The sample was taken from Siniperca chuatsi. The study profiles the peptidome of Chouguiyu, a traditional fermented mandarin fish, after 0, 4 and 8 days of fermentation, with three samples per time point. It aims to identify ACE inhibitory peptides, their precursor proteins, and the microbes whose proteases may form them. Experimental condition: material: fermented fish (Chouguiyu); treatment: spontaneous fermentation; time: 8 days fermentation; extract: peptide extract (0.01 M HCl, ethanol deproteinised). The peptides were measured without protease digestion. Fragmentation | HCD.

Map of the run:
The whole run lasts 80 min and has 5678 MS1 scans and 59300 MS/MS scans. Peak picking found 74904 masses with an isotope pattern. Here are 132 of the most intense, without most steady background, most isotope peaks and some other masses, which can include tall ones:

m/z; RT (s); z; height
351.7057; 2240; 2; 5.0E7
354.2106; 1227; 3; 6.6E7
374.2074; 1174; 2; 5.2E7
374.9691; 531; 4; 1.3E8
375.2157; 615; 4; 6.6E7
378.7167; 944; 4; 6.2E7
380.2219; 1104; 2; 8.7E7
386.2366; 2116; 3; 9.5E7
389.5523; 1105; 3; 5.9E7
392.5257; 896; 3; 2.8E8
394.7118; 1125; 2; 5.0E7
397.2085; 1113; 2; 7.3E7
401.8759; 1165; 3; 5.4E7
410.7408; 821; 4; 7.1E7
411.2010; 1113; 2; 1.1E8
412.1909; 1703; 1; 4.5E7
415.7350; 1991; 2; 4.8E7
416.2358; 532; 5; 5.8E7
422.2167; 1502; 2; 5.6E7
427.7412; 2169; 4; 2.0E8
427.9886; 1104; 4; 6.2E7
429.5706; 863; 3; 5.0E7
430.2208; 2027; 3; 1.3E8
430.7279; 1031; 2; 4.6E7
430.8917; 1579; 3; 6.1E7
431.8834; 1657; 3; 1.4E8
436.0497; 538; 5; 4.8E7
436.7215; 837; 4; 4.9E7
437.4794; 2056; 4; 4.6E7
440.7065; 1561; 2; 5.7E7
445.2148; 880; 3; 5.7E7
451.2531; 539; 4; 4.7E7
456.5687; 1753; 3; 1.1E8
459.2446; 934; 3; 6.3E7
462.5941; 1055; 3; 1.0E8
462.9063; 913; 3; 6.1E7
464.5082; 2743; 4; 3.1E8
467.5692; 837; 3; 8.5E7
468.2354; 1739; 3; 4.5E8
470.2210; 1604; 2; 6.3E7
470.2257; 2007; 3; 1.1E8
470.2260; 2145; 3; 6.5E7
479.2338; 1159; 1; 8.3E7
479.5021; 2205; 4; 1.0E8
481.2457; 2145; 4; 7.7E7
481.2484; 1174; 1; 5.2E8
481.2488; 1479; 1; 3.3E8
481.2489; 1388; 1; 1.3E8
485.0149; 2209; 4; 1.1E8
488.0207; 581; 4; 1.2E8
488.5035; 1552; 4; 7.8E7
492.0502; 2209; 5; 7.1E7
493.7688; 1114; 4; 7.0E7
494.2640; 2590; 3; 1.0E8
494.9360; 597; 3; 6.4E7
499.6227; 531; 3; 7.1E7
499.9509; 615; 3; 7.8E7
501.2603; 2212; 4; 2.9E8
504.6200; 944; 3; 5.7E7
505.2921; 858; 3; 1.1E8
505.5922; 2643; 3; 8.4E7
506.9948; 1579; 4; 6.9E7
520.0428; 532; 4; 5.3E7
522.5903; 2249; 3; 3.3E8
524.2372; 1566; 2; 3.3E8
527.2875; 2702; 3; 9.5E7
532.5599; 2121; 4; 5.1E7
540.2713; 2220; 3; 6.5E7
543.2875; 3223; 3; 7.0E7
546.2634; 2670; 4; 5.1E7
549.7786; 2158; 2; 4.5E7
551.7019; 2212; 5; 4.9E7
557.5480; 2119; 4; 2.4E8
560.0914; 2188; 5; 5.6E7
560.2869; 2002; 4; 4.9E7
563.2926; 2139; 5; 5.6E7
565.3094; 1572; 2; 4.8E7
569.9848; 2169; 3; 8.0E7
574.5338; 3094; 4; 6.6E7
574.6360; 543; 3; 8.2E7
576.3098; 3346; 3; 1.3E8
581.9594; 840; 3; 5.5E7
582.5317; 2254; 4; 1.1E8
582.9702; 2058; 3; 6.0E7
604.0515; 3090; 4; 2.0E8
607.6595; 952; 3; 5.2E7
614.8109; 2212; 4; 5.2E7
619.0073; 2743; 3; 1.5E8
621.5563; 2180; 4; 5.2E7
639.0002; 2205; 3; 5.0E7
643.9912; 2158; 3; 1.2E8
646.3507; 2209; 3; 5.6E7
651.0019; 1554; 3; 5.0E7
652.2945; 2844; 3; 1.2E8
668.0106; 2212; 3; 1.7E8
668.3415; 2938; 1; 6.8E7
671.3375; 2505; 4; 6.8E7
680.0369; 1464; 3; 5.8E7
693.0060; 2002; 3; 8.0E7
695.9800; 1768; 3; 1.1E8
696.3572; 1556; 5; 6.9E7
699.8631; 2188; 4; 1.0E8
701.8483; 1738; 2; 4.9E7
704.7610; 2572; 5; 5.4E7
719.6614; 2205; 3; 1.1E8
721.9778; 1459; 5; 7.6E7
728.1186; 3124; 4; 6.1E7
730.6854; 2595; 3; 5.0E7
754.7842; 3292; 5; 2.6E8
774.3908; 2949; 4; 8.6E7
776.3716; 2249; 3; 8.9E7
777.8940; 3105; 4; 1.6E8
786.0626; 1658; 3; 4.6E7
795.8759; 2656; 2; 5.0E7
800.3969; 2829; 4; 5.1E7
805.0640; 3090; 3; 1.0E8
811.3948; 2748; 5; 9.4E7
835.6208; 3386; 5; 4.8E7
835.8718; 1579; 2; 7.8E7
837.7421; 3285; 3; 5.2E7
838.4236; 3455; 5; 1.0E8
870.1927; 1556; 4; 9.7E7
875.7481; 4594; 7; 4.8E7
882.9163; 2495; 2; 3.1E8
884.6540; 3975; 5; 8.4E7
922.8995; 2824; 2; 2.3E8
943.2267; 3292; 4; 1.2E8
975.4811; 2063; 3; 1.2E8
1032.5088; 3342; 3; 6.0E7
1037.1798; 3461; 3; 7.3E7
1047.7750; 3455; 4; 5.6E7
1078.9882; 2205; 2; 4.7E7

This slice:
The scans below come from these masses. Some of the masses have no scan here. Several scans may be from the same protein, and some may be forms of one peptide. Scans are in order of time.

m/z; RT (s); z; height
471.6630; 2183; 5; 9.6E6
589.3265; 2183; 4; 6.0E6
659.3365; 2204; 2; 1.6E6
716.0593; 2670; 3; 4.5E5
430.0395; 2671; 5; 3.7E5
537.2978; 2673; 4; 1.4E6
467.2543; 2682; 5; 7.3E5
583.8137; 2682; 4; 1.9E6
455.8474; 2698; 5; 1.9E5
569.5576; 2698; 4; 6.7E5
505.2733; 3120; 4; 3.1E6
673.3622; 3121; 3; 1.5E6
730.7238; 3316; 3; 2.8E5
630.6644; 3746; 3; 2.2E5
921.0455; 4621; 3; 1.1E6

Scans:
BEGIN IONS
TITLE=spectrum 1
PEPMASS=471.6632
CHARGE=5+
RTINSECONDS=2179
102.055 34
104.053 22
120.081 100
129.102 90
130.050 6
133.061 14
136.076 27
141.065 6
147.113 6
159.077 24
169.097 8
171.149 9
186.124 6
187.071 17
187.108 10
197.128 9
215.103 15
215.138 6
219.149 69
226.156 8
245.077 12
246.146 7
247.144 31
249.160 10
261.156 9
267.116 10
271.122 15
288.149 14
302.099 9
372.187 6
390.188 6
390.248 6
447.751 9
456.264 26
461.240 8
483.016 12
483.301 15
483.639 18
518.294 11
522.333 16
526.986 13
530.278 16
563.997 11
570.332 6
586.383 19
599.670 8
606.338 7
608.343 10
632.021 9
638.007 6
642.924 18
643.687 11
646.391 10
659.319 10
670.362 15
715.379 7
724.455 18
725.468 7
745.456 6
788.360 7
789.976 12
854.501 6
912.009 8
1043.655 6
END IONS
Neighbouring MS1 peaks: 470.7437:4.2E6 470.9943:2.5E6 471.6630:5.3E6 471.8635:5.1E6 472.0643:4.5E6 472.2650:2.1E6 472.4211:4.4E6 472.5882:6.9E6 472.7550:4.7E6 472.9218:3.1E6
Peptide call: FVVDADEMYLKGKLVKKEGGK
Match confidence: 0.99
Runners-up: n/a
From: Fast skeletal muscle myosin heavy chain isoform 3 (G0YU50, Siniperca chuatsi)
Matched peaks:
102.055: imm E
104.053: imm M
120.081: imm F
129.102: y1-H2O+
136.076: imm Y
147.113: y1+
159.077: internal DA-CO
186.124: y2-H2O+
187.071: internal DA
187.108: y2-NH3+
215.103: internal VD
219.149: a2+
245.077: internal DE
247.144: b2+
249.160: y7+++
261.156: y3+
302.099: internal DAD
372.187: y4-H2O+
461.240: b4+
483.301: y13+++
483.639: y13+++ isotope
518.294: y5+
522.333: y10++
526.986: y14+++
586.383: y11++
608.343: y16+++
632.021: y17+++
642.924: y12++
646.391: y6+
670.362: y18+++
724.455: y13++
745.456: y7+
789.976: y14++
854.501: y15++
912.009: y16++
1043.655: y10+

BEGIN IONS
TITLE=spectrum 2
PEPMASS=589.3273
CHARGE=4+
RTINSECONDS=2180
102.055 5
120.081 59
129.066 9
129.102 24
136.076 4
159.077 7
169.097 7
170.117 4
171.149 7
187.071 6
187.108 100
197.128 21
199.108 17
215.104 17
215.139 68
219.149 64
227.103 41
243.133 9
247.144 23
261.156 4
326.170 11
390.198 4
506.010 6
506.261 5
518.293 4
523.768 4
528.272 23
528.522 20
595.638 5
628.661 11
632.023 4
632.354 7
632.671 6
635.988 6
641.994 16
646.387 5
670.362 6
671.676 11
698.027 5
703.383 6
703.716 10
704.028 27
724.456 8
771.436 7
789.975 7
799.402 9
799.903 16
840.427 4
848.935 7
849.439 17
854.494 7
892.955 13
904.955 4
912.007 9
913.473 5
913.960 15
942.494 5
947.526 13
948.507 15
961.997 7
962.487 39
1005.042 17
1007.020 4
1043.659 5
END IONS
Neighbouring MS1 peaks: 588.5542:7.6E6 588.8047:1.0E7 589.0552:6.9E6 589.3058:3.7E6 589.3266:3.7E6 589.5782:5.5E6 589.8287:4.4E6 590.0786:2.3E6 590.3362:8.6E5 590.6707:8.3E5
Same neutral mass as scan 1, at another charge and at about the same time. The peaks in common include that scan's y6+, y10+, y13++, y14++, y15++, y16++, y17+++ and y18+++.
Peptide call: FVVDADEMYLKGKLVKKEGGK
Match confidence: 0.99
Runners-up: n/a
From: Fast skeletal muscle myosin heavy chain isoform 3 (G0YU50, Siniperca chuatsi)
Matched peaks:
102.055: imm E
120.081: imm F
129.102: y1-H2O+
136.076: imm Y
187.108: y2-NH3+
219.149: a2+
247.144: b2+
261.156: y3+
390.198: y4+
518.293: y5+
632.023: y17+++
632.354: y17+++ isotope
646.387: y6+
670.362: y18+++
703.383: y19+++
703.716: y19+++ isotope
724.456: y13++
789.975: y14++
854.494: y15++
912.007: y16++
947.526: y17++
1005.042: y18++
1043.659: y10+

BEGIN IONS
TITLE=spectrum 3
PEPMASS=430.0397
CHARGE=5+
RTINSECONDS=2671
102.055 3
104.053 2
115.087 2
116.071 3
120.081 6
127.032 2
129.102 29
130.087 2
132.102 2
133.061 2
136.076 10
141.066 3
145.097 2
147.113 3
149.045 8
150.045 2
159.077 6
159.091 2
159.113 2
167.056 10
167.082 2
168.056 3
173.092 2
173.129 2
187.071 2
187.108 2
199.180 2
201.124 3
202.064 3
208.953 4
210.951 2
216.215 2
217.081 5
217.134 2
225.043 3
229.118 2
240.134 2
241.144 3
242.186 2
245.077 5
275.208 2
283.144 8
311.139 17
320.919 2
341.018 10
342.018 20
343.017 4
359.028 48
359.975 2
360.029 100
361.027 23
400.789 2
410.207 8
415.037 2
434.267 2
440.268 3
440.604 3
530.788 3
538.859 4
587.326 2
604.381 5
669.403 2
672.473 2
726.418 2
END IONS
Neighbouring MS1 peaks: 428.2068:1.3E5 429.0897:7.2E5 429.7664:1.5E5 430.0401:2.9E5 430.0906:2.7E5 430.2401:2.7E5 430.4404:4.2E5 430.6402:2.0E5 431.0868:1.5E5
Peptide call: YFVVDADEMYLKGKLVKK
Match confidence: 0.99
Runners-up: n/a
From: Fast skeletal muscle myosin heavy chain isoform 3 (G0YU50, Siniperca chuatsi)
Matched peaks:
102.055: imm E
104.053: imm M
120.081: imm F
129.102: y1-H2O+
130.087: y1-NH3+
136.076: imm Y
147.113: y1+
275.208: y2+
283.144: a2+
311.139: b2+
400.789: y7++
410.207: b3+
538.859: y9++
604.381: y10++
672.473: y6+
726.418: y12++

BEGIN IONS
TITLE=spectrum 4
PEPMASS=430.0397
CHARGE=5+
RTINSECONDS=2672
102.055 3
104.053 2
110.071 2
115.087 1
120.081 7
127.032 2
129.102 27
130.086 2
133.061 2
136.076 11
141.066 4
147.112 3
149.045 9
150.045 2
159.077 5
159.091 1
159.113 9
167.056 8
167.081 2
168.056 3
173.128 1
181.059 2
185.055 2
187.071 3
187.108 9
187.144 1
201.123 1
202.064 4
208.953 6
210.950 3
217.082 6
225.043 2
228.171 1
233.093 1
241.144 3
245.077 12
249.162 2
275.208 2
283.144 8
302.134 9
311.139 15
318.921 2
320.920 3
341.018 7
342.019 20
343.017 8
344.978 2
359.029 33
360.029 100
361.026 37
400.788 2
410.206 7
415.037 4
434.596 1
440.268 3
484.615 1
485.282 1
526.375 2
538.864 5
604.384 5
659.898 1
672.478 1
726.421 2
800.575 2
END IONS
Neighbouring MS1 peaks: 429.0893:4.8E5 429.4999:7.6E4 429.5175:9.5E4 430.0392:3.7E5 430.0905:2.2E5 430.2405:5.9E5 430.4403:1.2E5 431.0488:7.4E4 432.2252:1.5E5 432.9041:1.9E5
The same precursor as scan 3 and at about the same time. Shared peaks include scan 3's b3+, y1+, y2+, y6+, y7++, y9++, y10++ and y12++.
Peptide call: YFVVDADEMYLKGKLVKK
Match confidence: 0.99
Runners-up: n/a
From: Fast skeletal muscle myosin heavy chain isoform 3 (G0YU50, Siniperca chuatsi)
Matched peaks:
102.055: imm E
104.053: imm M
120.081: imm F
129.102: y1-H2O+
130.086: y1-NH3+
136.076: imm Y
147.112: y1+
275.208: y2+
283.144: a2+
311.139: b2+
400.788: y7++
410.206: b3+
484.615: y12+++
538.864: y9++
604.384: y10++
659.898: y11-H2O++
672.478: y6+
726.421: y12++
800.575: y7+

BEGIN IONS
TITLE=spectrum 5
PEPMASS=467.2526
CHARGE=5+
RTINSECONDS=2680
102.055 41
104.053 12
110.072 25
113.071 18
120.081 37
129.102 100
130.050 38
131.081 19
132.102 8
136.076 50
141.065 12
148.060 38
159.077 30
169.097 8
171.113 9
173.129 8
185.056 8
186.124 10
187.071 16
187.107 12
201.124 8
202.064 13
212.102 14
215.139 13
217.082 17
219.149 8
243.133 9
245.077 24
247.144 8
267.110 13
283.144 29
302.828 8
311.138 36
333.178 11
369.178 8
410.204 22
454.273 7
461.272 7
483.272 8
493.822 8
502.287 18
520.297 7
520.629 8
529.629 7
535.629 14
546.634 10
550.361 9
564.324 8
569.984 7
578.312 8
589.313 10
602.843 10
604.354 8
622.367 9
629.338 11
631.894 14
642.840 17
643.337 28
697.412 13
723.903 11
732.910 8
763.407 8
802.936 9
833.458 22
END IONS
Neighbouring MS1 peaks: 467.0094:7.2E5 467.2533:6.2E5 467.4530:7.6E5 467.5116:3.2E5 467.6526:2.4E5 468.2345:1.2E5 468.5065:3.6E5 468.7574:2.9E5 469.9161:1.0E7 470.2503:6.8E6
Against scan 3, this peptide measures about 186.06 Da heavier. The peaks in common include that scan's b2+ and b3+. Shifted by that mass, divided by the ion's charge: scan 3's y1+ to 333.178 (y3+ here), y2+ to 461.272 (y4+ here), y7++ to 493.822 (y9++ here), y9++ to 631.894 (y11++ here), y10++ to 697.412 (y12++ here).
Peptide call: YFVVDADEMYLKGKLVKKEG
Match confidence: 0.90
Runners-up: n/a
From: Fast skeletal muscle myosin heavy chain isoform 3 (G0YU50, Siniperca chuatsi)
Matched peaks:
102.055: imm E
104.053: imm M
120.081: imm F
136.076: imm Y
187.071: y2-H2O+
283.144: a2+
311.138: b2+
333.178: y3+
410.204: b3+
461.272: y4+
493.822: y9++
546.634: y14+++
550.361: y10++
631.894: y11++
697.412: y12++

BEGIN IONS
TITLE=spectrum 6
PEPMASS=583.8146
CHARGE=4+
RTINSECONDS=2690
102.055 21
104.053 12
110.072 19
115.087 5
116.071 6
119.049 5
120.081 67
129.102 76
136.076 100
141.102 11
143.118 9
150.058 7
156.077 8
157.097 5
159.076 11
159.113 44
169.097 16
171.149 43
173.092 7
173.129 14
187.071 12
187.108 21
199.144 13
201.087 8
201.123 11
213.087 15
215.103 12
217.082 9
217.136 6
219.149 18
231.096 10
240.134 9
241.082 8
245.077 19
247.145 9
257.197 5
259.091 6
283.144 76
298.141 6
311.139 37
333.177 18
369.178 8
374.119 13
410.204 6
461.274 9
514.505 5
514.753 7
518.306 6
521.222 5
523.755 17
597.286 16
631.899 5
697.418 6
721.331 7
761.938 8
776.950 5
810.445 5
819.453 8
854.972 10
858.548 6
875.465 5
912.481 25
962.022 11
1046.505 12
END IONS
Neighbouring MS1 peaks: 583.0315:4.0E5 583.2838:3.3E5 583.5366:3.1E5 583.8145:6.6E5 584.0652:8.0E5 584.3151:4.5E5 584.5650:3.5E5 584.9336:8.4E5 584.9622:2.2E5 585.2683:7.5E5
The same neutral mass as scan 5, at another charge and at about the same time. Recurring here: scan 5's b2+, b3+, y3+, y4+, y11++ and y12++.
Peptide call: YFVVDADEMYLKGKLVKKEG
Match confidence: 0.99
Runners-up: n/a
From: Fast skeletal muscle myosin heavy chain isoform 3 (G0YU50, Siniperca chuatsi)
Matched peaks:
102.055: imm E
104.053: imm M
120.081: imm F
136.076: imm Y
171.149: internal VV-CO
187.071: y2-H2O+
187.108: internal VD-CO
199.144: internal VV
215.103: internal VD
217.082: internal DE-CO
219.149: internal FV-CO
245.077: internal DE
247.145: internal FV
257.197: internal KK
283.144: a2+
311.139: b2+
333.177: y3+
410.204: b3+
461.274: y4+
631.899: y11++
697.418: y12++
761.938: y13++
810.445: y14-H2O++
819.453: y14++
854.972: y15++
858.548: y8+
912.481: y16++
962.022: y17++

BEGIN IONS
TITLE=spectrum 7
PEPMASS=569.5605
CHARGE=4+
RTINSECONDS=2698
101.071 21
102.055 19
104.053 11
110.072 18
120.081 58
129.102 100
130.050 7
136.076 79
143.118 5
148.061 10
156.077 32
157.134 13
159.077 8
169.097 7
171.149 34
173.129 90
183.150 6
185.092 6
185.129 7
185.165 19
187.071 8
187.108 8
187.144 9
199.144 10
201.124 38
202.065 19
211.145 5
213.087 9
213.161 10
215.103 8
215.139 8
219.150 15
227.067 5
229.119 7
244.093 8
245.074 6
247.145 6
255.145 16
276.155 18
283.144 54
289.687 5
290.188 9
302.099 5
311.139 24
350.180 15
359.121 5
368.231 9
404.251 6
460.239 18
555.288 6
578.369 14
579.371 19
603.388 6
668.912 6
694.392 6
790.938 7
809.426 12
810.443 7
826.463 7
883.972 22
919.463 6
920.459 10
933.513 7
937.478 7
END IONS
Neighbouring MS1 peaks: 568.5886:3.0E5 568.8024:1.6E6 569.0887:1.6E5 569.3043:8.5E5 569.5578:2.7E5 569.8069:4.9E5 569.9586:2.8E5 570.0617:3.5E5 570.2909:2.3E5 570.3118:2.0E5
Relative to scan 5, this peptide measures about 57.01 Da lighter. Shared peaks include scan 5's b2+. Shifted by that mass, divided by the ion's charge: that scan's y4+ to 404.251 (y3+ here), y11++ to 603.388 (y10++ here), y12++ to 668.912 (y11++ here).
Peptide call: YFVVDADEMYLKGKLVKKE
Match confidence: 0.99
Runners-up: n/a
From: Fast skeletal muscle myosin heavy chain isoform 3 (G0YU50, Siniperca chuatsi)
Matched peaks:
102.055: imm E
104.053: imm M
120.081: imm F
130.050: y1-H2O+
136.076: imm Y
148.061: y1+
276.155: y2+
283.144: a2+
302.099: internal DAD
311.139: b2+
404.251: y3+
603.388: y10++
668.912: y11++
790.938: y13++
826.463: y14++
883.972: y15++
933.513: y16++

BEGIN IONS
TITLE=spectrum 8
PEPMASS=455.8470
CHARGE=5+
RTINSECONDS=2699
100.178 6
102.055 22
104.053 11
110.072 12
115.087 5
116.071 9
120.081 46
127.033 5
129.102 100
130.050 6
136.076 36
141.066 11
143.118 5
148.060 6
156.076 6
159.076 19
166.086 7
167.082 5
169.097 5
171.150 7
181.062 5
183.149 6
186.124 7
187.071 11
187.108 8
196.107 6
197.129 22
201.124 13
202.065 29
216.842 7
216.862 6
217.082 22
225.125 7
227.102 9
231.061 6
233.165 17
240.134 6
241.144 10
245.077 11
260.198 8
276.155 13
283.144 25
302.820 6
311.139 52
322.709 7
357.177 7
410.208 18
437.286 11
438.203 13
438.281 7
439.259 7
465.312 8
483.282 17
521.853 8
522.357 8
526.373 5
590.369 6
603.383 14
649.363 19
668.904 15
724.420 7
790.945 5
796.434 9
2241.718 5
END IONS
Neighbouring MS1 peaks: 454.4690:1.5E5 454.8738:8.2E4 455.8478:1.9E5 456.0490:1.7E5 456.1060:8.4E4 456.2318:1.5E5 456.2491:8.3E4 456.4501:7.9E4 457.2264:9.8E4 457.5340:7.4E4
The same neutral mass as scan 7, at another charge and at about the same time. Shared peaks include scan 7's b2+, y1+, y2+, y10++, y11++ and y13++.
Peptide call: YFVVDADEMYLKGKLVKKE
Match confidence: 0.99
Runners-up: n/a
From: Fast skeletal muscle myosin heavy chain isoform 3 (G0YU50, Siniperca chuatsi)
Matched peaks:
102.055: imm E
104.053: imm M
120.081: imm F
130.050: y1-H2O+
136.076: imm Y
148.060: y1+
276.155: y2+
283.144: a2+
311.139: b2+
410.208: b3+
465.312: y8++
521.853: y9++
522.357: y9++ isotope
603.383: y10++
668.904: y11++
724.420: y12-H2O++
790.945: y13++

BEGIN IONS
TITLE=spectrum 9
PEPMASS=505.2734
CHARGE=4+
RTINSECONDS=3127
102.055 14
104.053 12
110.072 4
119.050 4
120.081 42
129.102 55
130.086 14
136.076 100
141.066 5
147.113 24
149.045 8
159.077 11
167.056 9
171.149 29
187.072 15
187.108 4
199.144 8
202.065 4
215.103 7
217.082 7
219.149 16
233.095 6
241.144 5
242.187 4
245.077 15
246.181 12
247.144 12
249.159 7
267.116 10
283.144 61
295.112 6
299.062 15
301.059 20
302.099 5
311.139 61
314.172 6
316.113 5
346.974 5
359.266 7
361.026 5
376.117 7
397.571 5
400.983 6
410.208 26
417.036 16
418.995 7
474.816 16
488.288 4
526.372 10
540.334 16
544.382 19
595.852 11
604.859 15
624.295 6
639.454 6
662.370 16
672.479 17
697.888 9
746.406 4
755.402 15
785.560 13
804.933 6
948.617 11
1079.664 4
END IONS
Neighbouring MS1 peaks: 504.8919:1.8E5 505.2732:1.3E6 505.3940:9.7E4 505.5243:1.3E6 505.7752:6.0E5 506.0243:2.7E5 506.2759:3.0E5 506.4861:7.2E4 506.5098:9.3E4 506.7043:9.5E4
Compared with scan 3, the neutral mass is about 128.10 Da lighter. The peaks in common include that scan's b2+, b3+ and y1+. Moved by the same mass, divided by the ion's charge: that scan's y6+ to 544.382 (y5+ here), y9++ to 474.816 (y8++ here), y10++ to 540.334 (y9++ here), y12++ to 662.370 (y11++ here).
Peptide call: YFVVDADEMYLKGKLVK
Match confidence: 0.99
Runners-up: n/a
From: Fast skeletal muscle myosin heavy chain isoform 3 (G0YU50, Siniperca chuatsi)
Matched peaks:
102.055: imm E
104.053: imm M
120.081: imm F
129.102: y1-H2O+
130.086: y1-NH3+
136.076: imm Y
147.113: y1+
159.077: internal DA-CO
171.149: internal VV-CO
187.072: internal DA
187.108: internal VD-CO
199.144: internal VV
215.103: internal VD
217.082: internal DE-CO
219.149: internal FV-CO
242.187: internal LK
245.077: internal DE
246.181: y2+
247.144: internal FV
267.116: internal MY-CO
283.144: a2+
295.112: internal MY
302.099: internal DAD
311.139: b2+
314.172: internal VVD
316.113: internal ADE
359.266: y3+
376.117: internal DEM
410.208: b3+
474.816: y8++
540.334: y9++
544.382: y5+
595.852: y10-H2O++
604.859: y10++
662.370: y11++
672.479: y6+
697.888: y12++
755.402: y13++
785.560: y7+
804.933: y14++
948.617: y8+
1079.664: y9+

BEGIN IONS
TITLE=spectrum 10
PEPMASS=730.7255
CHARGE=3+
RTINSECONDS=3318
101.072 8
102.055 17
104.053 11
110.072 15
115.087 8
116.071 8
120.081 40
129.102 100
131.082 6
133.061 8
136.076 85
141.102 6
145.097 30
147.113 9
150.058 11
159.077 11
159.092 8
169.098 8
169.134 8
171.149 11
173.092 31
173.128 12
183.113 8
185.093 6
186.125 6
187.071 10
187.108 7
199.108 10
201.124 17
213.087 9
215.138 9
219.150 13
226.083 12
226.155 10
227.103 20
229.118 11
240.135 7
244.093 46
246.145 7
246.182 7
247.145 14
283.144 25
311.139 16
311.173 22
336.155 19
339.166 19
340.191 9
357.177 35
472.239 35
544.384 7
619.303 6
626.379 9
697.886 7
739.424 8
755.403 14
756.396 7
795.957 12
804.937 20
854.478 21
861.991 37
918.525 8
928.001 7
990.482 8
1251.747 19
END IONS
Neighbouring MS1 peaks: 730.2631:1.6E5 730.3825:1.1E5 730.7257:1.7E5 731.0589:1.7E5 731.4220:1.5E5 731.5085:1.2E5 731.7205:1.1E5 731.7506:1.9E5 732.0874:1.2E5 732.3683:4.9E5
Against scan 9, the neutral mass is about 172.09 Da heavier. The peaks in common include scan 9's y1+, y2+, y5+, y12++, y13++ and y14++.
Peptide call: TAYFVVDADEMYLKGKLVK
Match confidence: 0.99
Runners-up: n/a
From: Fast skeletal muscle myosin heavy chain isoform 3 (G0YU50, Siniperca chuatsi)
Matched peaks:
102.055: imm E
104.053: imm M
120.081: imm F
129.102: y1-H2O+
136.076: imm Y
145.097: a2+
147.113: y1+
173.092: b2+
246.182: y2+
336.155: b3+
544.384: y5+
697.886: y12++
755.403: y13++
804.937: y14++
854.478: y15++
928.001: y16++

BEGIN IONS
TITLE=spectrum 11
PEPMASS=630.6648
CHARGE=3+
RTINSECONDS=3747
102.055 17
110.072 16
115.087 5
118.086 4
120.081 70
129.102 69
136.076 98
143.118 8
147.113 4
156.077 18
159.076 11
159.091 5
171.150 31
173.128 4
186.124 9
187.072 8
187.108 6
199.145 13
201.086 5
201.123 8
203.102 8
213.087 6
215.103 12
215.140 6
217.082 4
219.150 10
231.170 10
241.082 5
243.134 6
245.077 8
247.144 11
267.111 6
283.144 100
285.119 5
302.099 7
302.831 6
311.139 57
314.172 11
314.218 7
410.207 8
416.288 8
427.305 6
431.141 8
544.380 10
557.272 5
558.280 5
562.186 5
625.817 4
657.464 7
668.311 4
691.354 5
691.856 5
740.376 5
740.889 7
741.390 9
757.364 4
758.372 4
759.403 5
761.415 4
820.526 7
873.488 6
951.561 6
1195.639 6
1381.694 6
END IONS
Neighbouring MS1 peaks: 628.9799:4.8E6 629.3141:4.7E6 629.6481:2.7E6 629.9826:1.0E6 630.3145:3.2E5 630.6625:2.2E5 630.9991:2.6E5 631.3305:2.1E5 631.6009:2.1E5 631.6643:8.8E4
Against scan 9, this peptide measures about 128.09 Da lighter. Shared peaks include scan 9's b2+ and b3+. Shifted by that mass: that scan's y2+ to 118.086 (y1+ here), y3+ to 231.170 (y2+ here), y5+ to 416.288 (y4+ here), y6+ to 544.380 (y5+ here), y7+ to 657.464 (y6+ here).
Peptide call: YFVVDADEMYLKGKLV
Match confidence: 0.99
Runners-up: n/a
From: Fast skeletal muscle myosin heavy chain isoform 3 (G0YU50, Siniperca chuatsi)
Matched peaks:
102.055: imm E
118.086: y1+
120.081: imm F
136.076: imm Y
159.076: internal DA-CO
171.150: internal VV-CO
186.124: internal KG
187.072: internal DA
187.108: internal VD-CO
199.145: internal VV
215.103: internal VD
217.082: internal DE-CO
219.150: internal FV-CO
231.170: y2+
245.077: internal DE
247.144: internal FV
283.144: a2+
302.099: internal DAD
311.139: b2+
314.172: internal VVD
314.218: internal KGK
410.207: b3+
416.288: y4+
427.305: internal LKGK
431.141: internal DADE
544.380: y5+
657.464: y6+
691.354: y12++
691.856: y12++ isotope
740.889: y13++
741.390: y13++ isotope
820.526: y7+
951.561: y8+
1195.639: y10+
1381.694: y12+

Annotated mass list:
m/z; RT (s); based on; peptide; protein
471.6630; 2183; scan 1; FVVDADEMYLKGKLVKKEGGK; Fast skeletal muscle myosin heavy chain isoform 3 (G0YU50)
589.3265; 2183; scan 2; FVVDADEMYLKGKLVKKEGGK; Fast skeletal muscle myosin heavy chain isoform 3 (G0YU50)
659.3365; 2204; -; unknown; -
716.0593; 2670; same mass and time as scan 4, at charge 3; YFVVDADEMYLKGKLVKK; Fast skeletal muscle myosin heavy chain isoform 3 (G0YU50)
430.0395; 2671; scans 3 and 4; YFVVDADEMYLKGKLVKK; Fast skeletal muscle myosin heavy chain isoform 3 (G0YU50)
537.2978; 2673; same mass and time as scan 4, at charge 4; YFVVDADEMYLKGKLVKK; Fast skeletal muscle myosin heavy chain isoform 3 (G0YU50)
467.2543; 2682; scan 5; YFVVDADEMYLKGKLVKKEG; Fast skeletal muscle myosin heavy chain isoform 3 (G0YU50)
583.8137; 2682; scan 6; YFVVDADEMYLKGKLVKKEG; Fast skeletal muscle myosin heavy chain isoform 3 (G0YU50)
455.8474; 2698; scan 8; YFVVDADEMYLKGKLVKKE; Fast skeletal muscle myosin heavy chain isoform 3 (G0YU50)
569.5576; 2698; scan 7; YFVVDADEMYLKGKLVKKE; Fast skeletal muscle myosin heavy chain isoform 3 (G0YU50)
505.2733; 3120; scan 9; YFVVDADEMYLKGKLVK; Fast skeletal muscle myosin heavy chain isoform 3 (G0YU50)
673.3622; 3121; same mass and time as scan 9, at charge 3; YFVVDADEMYLKGKLVK; Fast skeletal muscle myosin heavy chain isoform 3 (G0YU50)
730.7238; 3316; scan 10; TAYFVVDADEMYLKGKLVK; Fast skeletal muscle myosin heavy chain isoform 3 (G0YU50)
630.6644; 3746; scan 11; YFVVDADEMYLKGKLV; Fast skeletal muscle myosin heavy chain isoform 3 (G0YU50)
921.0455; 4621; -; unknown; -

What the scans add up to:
- Scans 1, 2, 3, 4, 5, 6, 7, 8, 9, 10 and 11: 7 peptides of Fast skeletal muscle myosin heavy chain isoform 3 (G0YU50, Siniperca chuatsi). These scans cover residues 36-59 of its 1937 residues.